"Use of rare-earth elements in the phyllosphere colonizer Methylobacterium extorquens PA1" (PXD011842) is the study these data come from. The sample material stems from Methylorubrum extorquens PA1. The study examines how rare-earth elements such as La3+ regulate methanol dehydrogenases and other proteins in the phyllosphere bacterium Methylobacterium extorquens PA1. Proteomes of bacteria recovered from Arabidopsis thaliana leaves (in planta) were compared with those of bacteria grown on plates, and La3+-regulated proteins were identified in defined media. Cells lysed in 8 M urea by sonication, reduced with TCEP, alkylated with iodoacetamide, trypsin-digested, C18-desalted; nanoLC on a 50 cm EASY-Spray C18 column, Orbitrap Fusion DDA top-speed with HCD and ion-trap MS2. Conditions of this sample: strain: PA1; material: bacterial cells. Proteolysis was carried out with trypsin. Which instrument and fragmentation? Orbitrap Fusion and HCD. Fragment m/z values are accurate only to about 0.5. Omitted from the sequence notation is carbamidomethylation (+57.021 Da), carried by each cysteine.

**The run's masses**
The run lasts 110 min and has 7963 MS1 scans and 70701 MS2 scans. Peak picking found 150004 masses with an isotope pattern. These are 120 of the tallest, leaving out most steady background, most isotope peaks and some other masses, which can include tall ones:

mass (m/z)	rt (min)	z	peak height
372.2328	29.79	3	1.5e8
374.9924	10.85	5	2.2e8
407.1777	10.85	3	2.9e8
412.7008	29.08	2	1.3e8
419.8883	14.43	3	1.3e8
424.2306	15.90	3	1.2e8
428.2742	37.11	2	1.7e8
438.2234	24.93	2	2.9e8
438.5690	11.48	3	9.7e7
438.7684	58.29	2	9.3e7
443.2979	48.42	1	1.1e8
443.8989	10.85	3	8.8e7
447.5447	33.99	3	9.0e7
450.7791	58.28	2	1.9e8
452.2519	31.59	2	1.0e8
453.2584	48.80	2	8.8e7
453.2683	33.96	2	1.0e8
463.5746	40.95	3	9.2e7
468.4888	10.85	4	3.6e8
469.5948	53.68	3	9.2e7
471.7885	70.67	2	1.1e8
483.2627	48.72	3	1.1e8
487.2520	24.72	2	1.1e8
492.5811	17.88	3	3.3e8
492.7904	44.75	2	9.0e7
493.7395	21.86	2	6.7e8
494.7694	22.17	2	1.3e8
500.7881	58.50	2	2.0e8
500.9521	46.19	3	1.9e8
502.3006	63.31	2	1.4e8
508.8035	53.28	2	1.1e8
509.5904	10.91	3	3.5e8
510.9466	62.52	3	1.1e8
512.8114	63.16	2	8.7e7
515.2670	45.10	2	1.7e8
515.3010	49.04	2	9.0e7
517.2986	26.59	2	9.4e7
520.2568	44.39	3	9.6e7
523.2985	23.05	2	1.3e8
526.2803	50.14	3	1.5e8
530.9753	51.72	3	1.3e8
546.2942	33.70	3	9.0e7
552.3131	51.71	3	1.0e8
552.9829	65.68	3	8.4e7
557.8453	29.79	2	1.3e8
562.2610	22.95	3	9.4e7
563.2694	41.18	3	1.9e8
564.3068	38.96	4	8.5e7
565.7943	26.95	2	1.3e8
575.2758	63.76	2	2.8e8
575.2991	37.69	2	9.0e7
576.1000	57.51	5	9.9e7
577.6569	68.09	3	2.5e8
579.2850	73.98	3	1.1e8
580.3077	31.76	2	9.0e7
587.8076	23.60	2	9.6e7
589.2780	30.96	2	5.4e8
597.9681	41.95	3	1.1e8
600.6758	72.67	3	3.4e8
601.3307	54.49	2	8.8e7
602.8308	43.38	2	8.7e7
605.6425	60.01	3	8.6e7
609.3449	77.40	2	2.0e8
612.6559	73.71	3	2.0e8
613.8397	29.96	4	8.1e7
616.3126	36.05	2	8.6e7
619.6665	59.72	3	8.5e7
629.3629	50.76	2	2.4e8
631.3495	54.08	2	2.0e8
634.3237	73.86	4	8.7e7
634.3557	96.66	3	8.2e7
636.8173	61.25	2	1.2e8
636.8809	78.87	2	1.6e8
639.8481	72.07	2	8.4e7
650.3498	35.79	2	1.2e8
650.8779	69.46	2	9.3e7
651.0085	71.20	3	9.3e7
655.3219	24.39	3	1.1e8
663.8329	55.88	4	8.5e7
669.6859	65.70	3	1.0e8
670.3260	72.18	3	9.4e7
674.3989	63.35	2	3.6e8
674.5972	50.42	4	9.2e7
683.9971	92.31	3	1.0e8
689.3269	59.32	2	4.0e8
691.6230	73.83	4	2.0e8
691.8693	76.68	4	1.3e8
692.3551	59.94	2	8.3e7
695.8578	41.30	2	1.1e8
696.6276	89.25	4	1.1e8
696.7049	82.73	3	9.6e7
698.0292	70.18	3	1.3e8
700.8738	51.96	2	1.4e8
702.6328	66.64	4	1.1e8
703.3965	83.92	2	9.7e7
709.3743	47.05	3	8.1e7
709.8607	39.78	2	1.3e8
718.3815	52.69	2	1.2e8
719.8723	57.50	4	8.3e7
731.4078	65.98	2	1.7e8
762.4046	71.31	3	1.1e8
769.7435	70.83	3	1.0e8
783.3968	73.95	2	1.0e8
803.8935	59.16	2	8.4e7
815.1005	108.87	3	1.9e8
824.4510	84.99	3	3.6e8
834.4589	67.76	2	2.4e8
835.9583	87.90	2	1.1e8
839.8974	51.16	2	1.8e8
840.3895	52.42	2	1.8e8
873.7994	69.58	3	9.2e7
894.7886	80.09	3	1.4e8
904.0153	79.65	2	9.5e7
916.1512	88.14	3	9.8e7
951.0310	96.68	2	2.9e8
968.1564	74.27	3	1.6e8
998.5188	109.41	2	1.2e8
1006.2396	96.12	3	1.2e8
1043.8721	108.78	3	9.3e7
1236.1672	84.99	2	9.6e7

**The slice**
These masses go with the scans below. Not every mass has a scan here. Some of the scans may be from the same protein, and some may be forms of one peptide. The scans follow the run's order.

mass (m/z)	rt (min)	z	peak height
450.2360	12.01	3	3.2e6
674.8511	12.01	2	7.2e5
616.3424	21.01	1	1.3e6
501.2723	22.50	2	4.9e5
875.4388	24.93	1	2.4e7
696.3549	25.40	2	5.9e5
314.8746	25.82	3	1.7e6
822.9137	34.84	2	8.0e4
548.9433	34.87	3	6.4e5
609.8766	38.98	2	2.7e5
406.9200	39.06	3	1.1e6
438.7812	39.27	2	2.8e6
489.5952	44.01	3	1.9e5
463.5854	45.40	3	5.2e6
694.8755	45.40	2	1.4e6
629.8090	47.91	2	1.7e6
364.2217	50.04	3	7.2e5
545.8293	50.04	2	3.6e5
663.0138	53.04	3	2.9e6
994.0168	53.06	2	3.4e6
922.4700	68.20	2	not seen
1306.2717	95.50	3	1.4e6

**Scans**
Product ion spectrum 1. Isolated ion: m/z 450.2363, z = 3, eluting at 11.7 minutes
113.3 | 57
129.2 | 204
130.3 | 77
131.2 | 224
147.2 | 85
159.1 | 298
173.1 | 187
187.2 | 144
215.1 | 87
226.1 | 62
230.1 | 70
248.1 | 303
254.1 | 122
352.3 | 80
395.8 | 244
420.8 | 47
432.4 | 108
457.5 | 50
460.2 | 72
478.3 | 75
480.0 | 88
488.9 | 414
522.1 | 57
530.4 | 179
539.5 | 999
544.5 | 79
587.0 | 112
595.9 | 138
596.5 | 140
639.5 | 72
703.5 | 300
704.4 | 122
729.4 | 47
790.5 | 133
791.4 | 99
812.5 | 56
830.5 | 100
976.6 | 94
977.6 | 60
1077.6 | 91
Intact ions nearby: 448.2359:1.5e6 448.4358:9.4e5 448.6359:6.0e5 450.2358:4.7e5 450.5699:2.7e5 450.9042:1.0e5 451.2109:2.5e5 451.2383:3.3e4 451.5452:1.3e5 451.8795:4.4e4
Ion assignments: 147.2 y1 +K; 248.1 y2 +T; 478.3 y4 +TE; 703.5 y6 +PK; 352.3 y6(2+); 790.5 y7 +S; 395.8 y7(2+); 976.6 y9 +GE; 488.9 y9(2+); 1077.6 y10 +T; 539.5 y10(2+); 595.9 y11(2+) +L; 639.5 y12(2+) +S; 159.1 b2 +AS; 187.2 b4(2+) +LT; 129.2 y1-18; 230.1 y2-18; 480.0 y9-18(2+); 530.4 y10-18(2+); 587.0 y11-18(2+); 254.1 b3-18; 131.2 a2; 704.4 y6 13C; 977.6 y9 13C
Matches: {"ASLTGESPKTETK": "99%"}
Protein: Putative general stress protein (BK022_09425, A0A1S1PA54, Methylorubrum extorquens)

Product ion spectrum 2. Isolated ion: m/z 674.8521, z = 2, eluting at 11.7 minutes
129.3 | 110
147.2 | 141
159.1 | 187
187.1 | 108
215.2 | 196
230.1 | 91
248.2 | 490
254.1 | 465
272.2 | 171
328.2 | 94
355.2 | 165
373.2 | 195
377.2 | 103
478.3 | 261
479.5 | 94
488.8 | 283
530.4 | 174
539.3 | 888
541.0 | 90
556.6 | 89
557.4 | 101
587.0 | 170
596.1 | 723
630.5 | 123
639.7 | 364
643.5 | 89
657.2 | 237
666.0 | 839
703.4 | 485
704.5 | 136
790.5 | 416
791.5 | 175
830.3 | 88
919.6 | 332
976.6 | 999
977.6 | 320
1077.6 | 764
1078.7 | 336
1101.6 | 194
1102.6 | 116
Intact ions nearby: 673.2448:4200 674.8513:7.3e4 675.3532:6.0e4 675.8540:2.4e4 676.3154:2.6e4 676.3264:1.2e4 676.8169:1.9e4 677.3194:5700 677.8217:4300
Same neutral mass as scan 1, at another charge and at about the same time. Recurring here: scan 1's y6, y7, y9, y9(2+), y10, y10(2+), y11(2+) and y12(2+).
Ion assignments: 147.2 y1 +K; 248.2 y2 +T; 377.2 y3 +E; 478.3 y4 +T; 703.4 y6 +PK; 790.5 y7 +S; 919.6 y8 +E; 976.6 y9 +G; 488.8 y9(2+); 1077.6 y10 +T; 539.3 y10(2+); 596.1 y11(2+) +L; 639.7 y12(2+) +S; 159.1 b2 +AS; 272.2 b3 +L; 373.2 b4 +T; 1101.6 b11; 530.4 y10-18(2+); 587.0 y11-18(2+); 630.5 y12-18(2+); 355.2 b4-18; 666.0 p-18(2+); 704.5 y6 13C; 791.5 y7 13C; 977.6 y9 13C; 1078.7 y10 13C; 1102.6 b11 13C
Matches: {"ASLTGESPKTETK": "99%"}
Protein: Putative general stress protein (BK022_09425, A0A1S1PA54, Methylorubrum extorquens)

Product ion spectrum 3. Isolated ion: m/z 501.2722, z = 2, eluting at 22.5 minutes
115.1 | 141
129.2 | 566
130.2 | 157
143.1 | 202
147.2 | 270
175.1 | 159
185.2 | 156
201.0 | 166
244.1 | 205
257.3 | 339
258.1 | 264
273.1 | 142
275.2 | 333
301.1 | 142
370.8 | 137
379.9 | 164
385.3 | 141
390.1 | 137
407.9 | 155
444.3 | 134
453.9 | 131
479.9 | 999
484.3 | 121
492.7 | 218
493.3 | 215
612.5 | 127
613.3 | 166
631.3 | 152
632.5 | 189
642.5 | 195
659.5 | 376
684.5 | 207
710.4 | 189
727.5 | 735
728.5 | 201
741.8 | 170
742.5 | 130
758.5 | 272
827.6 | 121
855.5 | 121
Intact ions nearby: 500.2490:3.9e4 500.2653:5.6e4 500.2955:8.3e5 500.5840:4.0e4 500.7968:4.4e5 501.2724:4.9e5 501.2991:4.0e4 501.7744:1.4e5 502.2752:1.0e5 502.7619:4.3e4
Ion assignments: 147.2 y1 +K; 275.2 y2 +Q; 659.5 y5 +IRD; 758.5 y6 +V; 379.9 y6(2+); 115.1 b1 +(+43.01)-A; 244.1 b2 +E; 612.5 b5 +VIR; 727.5 b6 +D; 855.5 b7 +Q; 129.2 y1-18; 257.3 y2-18; 642.5 y5-17; 710.4 b6-17; 728.5 b6 13C
Matches: {"(+43.01)-AEVIRDQK": "90%"}
Protein: Putative general stress protein (BK022_09425, A0A1S1PA54, Methylorubrum extorquens)

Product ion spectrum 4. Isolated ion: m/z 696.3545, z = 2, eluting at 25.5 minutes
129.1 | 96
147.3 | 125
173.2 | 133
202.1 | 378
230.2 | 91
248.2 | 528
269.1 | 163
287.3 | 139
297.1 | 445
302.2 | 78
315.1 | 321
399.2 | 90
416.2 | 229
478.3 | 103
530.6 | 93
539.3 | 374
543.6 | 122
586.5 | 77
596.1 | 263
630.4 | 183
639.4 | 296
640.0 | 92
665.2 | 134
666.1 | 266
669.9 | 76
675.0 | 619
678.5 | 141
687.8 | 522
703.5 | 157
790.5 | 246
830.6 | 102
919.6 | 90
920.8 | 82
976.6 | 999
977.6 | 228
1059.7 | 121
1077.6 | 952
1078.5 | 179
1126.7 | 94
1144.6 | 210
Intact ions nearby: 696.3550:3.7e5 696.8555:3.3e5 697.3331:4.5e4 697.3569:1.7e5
Compared with scan 2, the neutral mass is about 43.00 Da heavier. The peaks in common include that scan's y6, y7, y8, y9, y10, y10(2+), y11(2+) and y12(2+). Shifted by that mass: that scan's b2 to 202.1, b3 to 315.1, b4 to 416.2, b11 to 1144.6.
Ion assignments: 147.3 y1 +K; 248.2 y2 +T; 478.3 y4 +TE; 703.5 y6 +PK; 790.5 y7 +S; 919.6 y8 +E; 976.6 y9 +G; 1077.6 y10 +T; 539.3 y10(2+); 596.1 y11(2+) +L; 639.4 y12(2+) +S; 202.1 b2 +(+43.01)-AS; 315.1 b3 +L; 416.2 b4 +T; 1144.6 b11; 129.1 y1-18; 230.2 y2-18; 530.6 y10-18(2+); 630.4 y12-18(2+); 1126.7 b11-18; 287.3 a3; 687.8 p-18(2+); 977.6 y9 13C; 1078.5 y10 13C
Matches: {"(+43.01)-ASLTGESPKTETK": "85%"}
Protein: Putative general stress protein (BK022_09425, A0A1S1PA54, Methylorubrum extorquens)

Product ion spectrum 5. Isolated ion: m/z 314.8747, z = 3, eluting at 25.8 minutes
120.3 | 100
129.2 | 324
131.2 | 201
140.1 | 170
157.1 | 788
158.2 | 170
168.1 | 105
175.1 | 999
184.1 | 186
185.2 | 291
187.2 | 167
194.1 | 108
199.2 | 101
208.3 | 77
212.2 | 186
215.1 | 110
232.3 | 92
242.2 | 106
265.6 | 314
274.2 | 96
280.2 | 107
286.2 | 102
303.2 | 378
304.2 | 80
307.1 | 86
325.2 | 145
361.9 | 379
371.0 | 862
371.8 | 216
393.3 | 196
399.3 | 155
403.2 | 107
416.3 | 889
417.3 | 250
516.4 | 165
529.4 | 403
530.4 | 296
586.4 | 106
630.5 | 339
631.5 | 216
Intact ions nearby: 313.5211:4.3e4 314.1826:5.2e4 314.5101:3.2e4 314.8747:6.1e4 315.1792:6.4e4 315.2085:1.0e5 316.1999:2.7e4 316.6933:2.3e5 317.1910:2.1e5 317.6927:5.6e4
Ion assignments: 175.1 y1 +R; 303.2 y2 +K; 416.3 y3 +L; 529.4 y4 +I; 265.6 y4(2+); 630.5 y5 +T; 185.2 b2 +AL; 286.2 y2-17; 399.3 y3-17; 157.1 a2 or y1-18; 417.3 y3 13C
Matches: {"ALQTILKR": "99%"}
Protein: Uncharacterized protein (BK022_25520, A0A1S1P0E1, Methylorubrum extorquens)

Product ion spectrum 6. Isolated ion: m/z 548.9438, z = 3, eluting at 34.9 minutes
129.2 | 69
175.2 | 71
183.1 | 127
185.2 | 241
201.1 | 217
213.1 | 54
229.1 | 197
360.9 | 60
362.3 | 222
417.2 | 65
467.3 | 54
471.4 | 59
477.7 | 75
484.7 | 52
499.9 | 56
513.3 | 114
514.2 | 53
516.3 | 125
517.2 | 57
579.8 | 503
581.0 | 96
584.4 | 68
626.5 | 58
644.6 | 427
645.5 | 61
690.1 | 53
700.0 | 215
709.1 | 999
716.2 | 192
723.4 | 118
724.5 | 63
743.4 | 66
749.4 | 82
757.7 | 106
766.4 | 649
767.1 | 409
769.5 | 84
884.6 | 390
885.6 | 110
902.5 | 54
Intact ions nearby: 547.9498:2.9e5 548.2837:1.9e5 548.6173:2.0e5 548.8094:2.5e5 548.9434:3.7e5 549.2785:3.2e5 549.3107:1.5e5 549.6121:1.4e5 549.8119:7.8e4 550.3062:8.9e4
Ion assignments: 175.2 y1 +R; 417.2 y3 +IE; 516.3 y4 +V; 743.4 y6 +VQ; 579.8 y10(2+); 709.1 y12(2+) +EE; 766.4 y13(2+) +D; 229.1 b2 +LD; 902.5 b8; 626.5 y5-18; 700.0 y12-18(2+); 757.7 y13-18(2+); 769.5 b7-18; 201.1 a2; 644.6 y5 or y11(2+); 517.2 y4 13C
Matches: {"LDEEGSRDVQVIER": "99%"}
Protein: Ubiquinone biosynthesis protein, putative 2-polyprenylphenol 6-hydroxylase (ubiB, A0A2N9ALX5, Methylorubrum extorquens)

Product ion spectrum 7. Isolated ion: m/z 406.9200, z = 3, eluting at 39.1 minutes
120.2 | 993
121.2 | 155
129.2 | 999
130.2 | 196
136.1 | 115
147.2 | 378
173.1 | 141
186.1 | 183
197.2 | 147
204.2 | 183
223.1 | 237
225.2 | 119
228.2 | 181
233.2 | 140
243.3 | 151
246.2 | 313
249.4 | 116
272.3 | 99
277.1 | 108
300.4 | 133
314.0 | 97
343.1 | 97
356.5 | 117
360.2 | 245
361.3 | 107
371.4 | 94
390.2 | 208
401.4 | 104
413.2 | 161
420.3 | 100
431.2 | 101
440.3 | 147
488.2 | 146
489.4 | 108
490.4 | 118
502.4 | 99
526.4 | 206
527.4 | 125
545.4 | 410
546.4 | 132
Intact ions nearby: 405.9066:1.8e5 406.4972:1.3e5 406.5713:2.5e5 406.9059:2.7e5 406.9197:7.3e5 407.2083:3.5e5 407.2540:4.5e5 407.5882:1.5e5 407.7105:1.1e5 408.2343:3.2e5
Ion assignments: 147.2 y1 +K; 246.2 y2 +V; 129.2 y1-18; 225.2 b2-17; 120.2 F immonium
Matches: {"KLFELVKDVK": "99%"}
Protein: Putative general stress protein (BK022_09425, A0A1S1PA54, Methylorubrum extorquens)

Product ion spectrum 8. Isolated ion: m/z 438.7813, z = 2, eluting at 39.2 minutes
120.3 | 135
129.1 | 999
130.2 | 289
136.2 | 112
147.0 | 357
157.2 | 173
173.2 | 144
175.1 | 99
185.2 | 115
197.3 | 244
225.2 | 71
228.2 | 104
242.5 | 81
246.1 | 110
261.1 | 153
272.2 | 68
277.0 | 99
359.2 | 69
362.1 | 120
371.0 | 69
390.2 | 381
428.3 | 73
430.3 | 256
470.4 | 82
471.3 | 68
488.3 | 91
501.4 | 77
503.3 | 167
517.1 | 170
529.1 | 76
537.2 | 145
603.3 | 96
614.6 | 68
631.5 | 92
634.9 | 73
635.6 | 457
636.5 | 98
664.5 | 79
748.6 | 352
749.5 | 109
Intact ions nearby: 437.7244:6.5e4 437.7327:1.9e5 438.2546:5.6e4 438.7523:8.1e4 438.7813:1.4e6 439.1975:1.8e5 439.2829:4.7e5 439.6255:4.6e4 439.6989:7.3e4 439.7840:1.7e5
Ion assignments: 147.0 y1 +K; 246.1 y2 +V; 359.2 y3 +L; 488.3 y4 +E; 635.6 y5 +F; 748.6 y6 +L; 631.5 b5; 129.1 y1-18; 228.2 y2-18; 470.4 y4-18; 225.2 b2-17; 501.4 b4-17; 614.6 b5-17; 120.3 F immonium; 636.5 y5 13C; 749.5 y6 13C
Matches: {"KLFELVK": "99%"}
Protein: Putative general stress protein (BK022_09425, A0A1S1PA54, Methylorubrum extorquens)

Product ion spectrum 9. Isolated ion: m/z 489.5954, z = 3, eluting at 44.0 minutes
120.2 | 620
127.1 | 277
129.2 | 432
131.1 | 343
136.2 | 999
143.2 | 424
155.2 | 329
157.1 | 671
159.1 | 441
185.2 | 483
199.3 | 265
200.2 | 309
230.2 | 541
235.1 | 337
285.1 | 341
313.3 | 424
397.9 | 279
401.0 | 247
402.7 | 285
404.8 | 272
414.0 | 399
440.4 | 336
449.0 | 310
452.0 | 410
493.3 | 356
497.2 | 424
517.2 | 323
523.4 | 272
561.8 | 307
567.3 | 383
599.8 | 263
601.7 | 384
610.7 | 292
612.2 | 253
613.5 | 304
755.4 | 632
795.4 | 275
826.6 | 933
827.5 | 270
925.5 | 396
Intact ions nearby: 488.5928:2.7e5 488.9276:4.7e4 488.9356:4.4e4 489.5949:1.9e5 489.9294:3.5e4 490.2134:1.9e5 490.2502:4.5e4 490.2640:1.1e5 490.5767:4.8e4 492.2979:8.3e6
Ion assignments: 826.6 y8; 414.0 y8(2+); 200.2 b1 +(+43.01)-R; 129.2 b2(2+) +G; 795.4 b8; 157.1 y1-18; 404.8 y8-18(2+); 827.5 y8 13C
Matches: {"(+43.01)-RGIAEAPGASPLER": "55%", "TGAAGALVASAIHDGR": "15%"}
The fragments do not clearly separate these candidates.
Protein: Ubiquinone biosynthesis protein, putative 2-polyprenylphenol 6-hydroxylase (ubiB, A0A2N9ALX5, Methylorubrum extorquens), if the peptide is right

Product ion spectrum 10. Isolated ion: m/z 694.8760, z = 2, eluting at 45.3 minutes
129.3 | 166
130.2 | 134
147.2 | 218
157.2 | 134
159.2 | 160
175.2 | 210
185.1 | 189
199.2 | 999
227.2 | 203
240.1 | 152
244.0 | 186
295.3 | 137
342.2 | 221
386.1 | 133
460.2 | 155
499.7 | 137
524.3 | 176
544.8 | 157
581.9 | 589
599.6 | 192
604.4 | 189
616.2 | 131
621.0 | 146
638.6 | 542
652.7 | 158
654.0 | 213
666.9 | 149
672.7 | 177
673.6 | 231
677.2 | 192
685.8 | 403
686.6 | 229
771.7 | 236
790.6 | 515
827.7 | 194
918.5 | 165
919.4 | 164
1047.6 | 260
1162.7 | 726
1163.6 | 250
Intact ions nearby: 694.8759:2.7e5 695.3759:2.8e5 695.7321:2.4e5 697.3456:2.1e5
Ion assignments: 147.2 y1 +K; 604.4 y5; 790.6 y6 +W; 918.5 y7 +K; 1047.6 y8 +E; 524.3 y8(2+); 1162.7 y9 +D; 581.9 y9(2+); 638.6 y10(2+) +I; 227.2 b2 +LI; 342.2 b3 +D; 599.6 b5 +EK; 199.2 a2; 685.8 p-18(2+); 159.2 W immonium; 1163.6 y9 13C
Matches: {"LIDEKWQESLK": "99%"}
Protein: Putative general stress protein (BK022_09425, A0A1S1PA54, Methylorubrum extorquens)

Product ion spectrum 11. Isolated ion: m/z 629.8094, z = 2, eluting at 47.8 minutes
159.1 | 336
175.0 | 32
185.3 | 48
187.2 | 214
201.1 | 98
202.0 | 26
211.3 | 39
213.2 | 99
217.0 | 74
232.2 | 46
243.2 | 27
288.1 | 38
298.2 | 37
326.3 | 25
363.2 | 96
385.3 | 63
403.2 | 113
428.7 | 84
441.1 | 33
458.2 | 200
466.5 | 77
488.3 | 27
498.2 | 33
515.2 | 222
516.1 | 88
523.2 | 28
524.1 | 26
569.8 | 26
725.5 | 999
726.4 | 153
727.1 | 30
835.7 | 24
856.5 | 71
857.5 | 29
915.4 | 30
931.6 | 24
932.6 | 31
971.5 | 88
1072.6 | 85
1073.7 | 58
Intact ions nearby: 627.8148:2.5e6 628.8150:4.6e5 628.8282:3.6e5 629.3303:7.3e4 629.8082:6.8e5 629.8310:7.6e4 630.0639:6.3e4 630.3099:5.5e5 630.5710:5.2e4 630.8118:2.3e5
Ion assignments: 175.0 y1 +R; 232.2 y2 +G; 458.2 y4 +PE; 515.2 y5 +G; 725.5 y7 +PL; 363.2 y7(2+); 856.5 y8 +M; 428.7 y8(2+); 971.5 y9 +D; 1072.6 y10 +T; 187.2 b2 +SV; 288.1 b3 +T; 403.2 b4 +D; 498.2 y5-17; 385.3 b4-18; 159.1 a2; 516.1 y5 13C; 857.5 y8 13C; 1073.7 y10 13C
Matches: {"SVTDMPLGPEGR": "99%"}
Protein: Dihydroorotate dehydrogenase (TK0001_3817, A0A2N9ASU6, Methylorubrum extorquens)

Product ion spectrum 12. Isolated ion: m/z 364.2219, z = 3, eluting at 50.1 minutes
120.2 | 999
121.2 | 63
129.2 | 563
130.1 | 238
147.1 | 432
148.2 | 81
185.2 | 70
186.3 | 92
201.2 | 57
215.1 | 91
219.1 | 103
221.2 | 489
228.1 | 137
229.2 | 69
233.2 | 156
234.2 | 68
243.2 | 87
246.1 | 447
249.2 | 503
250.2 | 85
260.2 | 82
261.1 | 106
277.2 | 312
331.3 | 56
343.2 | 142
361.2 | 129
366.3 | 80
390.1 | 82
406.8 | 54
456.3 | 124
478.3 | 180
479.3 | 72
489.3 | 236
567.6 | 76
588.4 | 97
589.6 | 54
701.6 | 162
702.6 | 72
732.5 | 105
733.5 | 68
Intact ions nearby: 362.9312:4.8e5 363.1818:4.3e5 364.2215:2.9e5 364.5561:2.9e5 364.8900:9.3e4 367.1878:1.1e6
Ion assignments: 147.1 y1 +K; 246.1 y2 +V; 361.2 y3 +D; 588.4 y5 +VK; 701.6 y6 +L; 261.1 b2 +LF; 390.1 b3 +E; 129.2 y1-18; 228.1 y2-18; 343.2 y3-18; 406.8 y7-18(2+); 233.2 a2; 243.2 b2-18 or b4-18(2+); 489.3 y4 or y8(2+); 120.2 F immonium; 702.6 y6 13C
Matches: {"LFELVKDVK": "99%"}
Protein: Putative general stress protein (BK022_09425, A0A1S1PA54, Methylorubrum extorquens)

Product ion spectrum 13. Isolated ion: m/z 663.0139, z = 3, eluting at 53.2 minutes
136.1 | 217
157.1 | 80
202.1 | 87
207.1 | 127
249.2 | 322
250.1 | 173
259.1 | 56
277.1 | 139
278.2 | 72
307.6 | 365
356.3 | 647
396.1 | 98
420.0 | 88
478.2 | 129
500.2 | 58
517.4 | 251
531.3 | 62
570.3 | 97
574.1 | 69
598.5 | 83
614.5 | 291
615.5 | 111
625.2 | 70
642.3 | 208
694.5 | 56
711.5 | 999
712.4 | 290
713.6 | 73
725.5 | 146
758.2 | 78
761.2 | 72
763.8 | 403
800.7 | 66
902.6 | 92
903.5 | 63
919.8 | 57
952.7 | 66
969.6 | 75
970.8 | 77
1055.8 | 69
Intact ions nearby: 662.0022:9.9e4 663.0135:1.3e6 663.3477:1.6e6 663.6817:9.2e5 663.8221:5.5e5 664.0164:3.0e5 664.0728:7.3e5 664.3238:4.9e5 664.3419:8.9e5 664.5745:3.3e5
Ion assignments: 420.0 y4; 517.4 y5 +P; 614.5 y6 +P; 307.6 y6(2+); 711.5 y7 +P; 356.3 y7(2+); 969.6 y10 +GSN; 277.1 b2 +YL; 157.1 y1-18; 500.2 y5-17; 694.5 y7-17; 902.6 b8-17; 249.2 a2; 136.1 Y immonium; 615.5 y6 13C; 712.4 y7 13C; 903.5 b8-17 13C
Matches: {"YLLSNTQVVGSNPPPGSTR": "90%"}
Protein: Hint domain-containing protein (KEC54_23580, A0AAX3WEF3, Methylorubrum extorquens)

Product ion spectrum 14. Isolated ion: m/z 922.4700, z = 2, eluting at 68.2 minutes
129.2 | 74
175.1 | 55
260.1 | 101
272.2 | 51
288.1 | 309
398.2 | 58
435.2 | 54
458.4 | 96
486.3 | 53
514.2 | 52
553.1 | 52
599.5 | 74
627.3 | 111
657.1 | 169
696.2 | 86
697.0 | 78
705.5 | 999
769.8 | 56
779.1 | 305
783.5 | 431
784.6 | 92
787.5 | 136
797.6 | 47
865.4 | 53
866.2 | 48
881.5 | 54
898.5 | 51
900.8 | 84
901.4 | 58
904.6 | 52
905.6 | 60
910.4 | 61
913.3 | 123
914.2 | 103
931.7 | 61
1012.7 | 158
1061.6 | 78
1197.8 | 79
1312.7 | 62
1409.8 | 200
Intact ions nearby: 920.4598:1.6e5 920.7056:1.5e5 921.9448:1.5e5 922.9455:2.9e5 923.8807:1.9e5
Ion assignments: 175.1 y1 +R; 458.4 y4 +GLI; 783.5 y7 +PEV; 898.5 y8 +D; 1012.7 y9 +N; 1197.8 y11 +GK; 599.5 y11(2+); 1312.7 y12 +N(+0.98); 657.1 y12(2+); 1409.8 y13 +P; 705.5 y13(2+); 435.2 b3 +TWF; 1061.6 b9; 881.5 y8-17; 514.2 b4-18; 260.1 a2; 288.1 b2 or y2; 779.1 y14(2+) or b14(2+); 913.3 p-18(2+); 784.6 y7 13C
Matches: {"TWFPN(+0.98)GKNDPEVGLIR": "98%"}
Protein: Putative general stress protein (BK022_09425, A0A1S1PA54, Methylorubrum extorquens)

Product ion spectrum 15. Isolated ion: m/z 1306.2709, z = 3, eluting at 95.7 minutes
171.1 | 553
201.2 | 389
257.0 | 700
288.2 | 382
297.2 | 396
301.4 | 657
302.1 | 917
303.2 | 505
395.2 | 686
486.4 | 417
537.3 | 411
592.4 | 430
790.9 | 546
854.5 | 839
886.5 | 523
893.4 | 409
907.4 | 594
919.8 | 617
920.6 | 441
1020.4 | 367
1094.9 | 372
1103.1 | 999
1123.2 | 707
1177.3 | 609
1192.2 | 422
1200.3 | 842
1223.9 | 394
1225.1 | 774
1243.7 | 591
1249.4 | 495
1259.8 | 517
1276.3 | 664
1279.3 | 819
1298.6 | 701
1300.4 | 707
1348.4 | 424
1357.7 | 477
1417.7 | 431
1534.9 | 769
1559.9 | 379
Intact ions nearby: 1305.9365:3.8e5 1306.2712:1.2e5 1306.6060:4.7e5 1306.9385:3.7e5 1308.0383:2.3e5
Ion assignments: no ion series assigned
Matches: unidentified

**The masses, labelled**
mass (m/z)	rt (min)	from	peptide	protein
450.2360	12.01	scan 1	ASLTGESPKTETK	Putative general stress protein (A0A1S1PA54)
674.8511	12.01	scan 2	ASLTGESPKTETK	Putative general stress protein (A0A1S1PA54)
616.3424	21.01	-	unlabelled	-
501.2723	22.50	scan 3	(+43.01)-AEVIRDQK	Putative general stress protein (A0A1S1PA54)
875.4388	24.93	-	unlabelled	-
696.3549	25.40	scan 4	(+43.01)-ASLTGESPKTETK	Putative general stress protein (A0A1S1PA54)
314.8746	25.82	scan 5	ALQTILKR	Uncharacterized protein (A0A1S1P0E1)
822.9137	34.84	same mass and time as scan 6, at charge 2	LDEEGSRDVQVIER	ubiB
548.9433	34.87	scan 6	LDEEGSRDVQVIER	ubiB
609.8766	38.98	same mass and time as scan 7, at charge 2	KLFELVKDVK	Putative general stress protein (A0A1S1PA54)
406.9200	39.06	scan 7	KLFELVKDVK	Putative general stress protein (A0A1S1PA54)
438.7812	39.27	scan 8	KLFELVK	Putative general stress protein (A0A1S1PA54)
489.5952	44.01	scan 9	(+43.01)-RGIAEAPGASPLER (uncertain)	ubiB, if the peptide is right
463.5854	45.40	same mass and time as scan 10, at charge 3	LIDEKWQESLK	Putative general stress protein (A0A1S1PA54)
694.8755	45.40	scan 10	LIDEKWQESLK	Putative general stress protein (A0A1S1PA54)
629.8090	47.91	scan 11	SVTDMPLGPEGR	Dihydroorotate dehydrogenase (A0A2N9ASU6)
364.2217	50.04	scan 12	LFELVKDVK	Putative general stress protein (A0A1S1PA54)
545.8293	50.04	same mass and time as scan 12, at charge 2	LFELVKDVK	Putative general stress protein (A0A1S1PA54)
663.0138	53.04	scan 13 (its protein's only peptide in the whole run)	YLLSNTQVVGSNPPPGSTR	Hint domain-containing protein (A0AAX3WEF3) (rests on one peptide)
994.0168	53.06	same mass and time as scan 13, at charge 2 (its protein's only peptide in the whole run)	YLLSNTQVVGSNPPPGSTR	Hint domain-containing protein (A0AAX3WEF3) (rests on one peptide)
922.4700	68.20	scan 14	TWFPN(+0.98)GKNDPEVGLIR	Putative general stress protein (A0A1S1PA54)
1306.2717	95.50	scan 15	unlabelled	-

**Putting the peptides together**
- Scans 1, 2, 3, 4, 7, 8, 10, 12 and 14: 7 peptides of Putative general stress protein (BK022_09425, A0A1S1PA54, Methylorubrum extorquens). These scans cover residues 14-23, 91-125 and 150-162 of its 167 residues.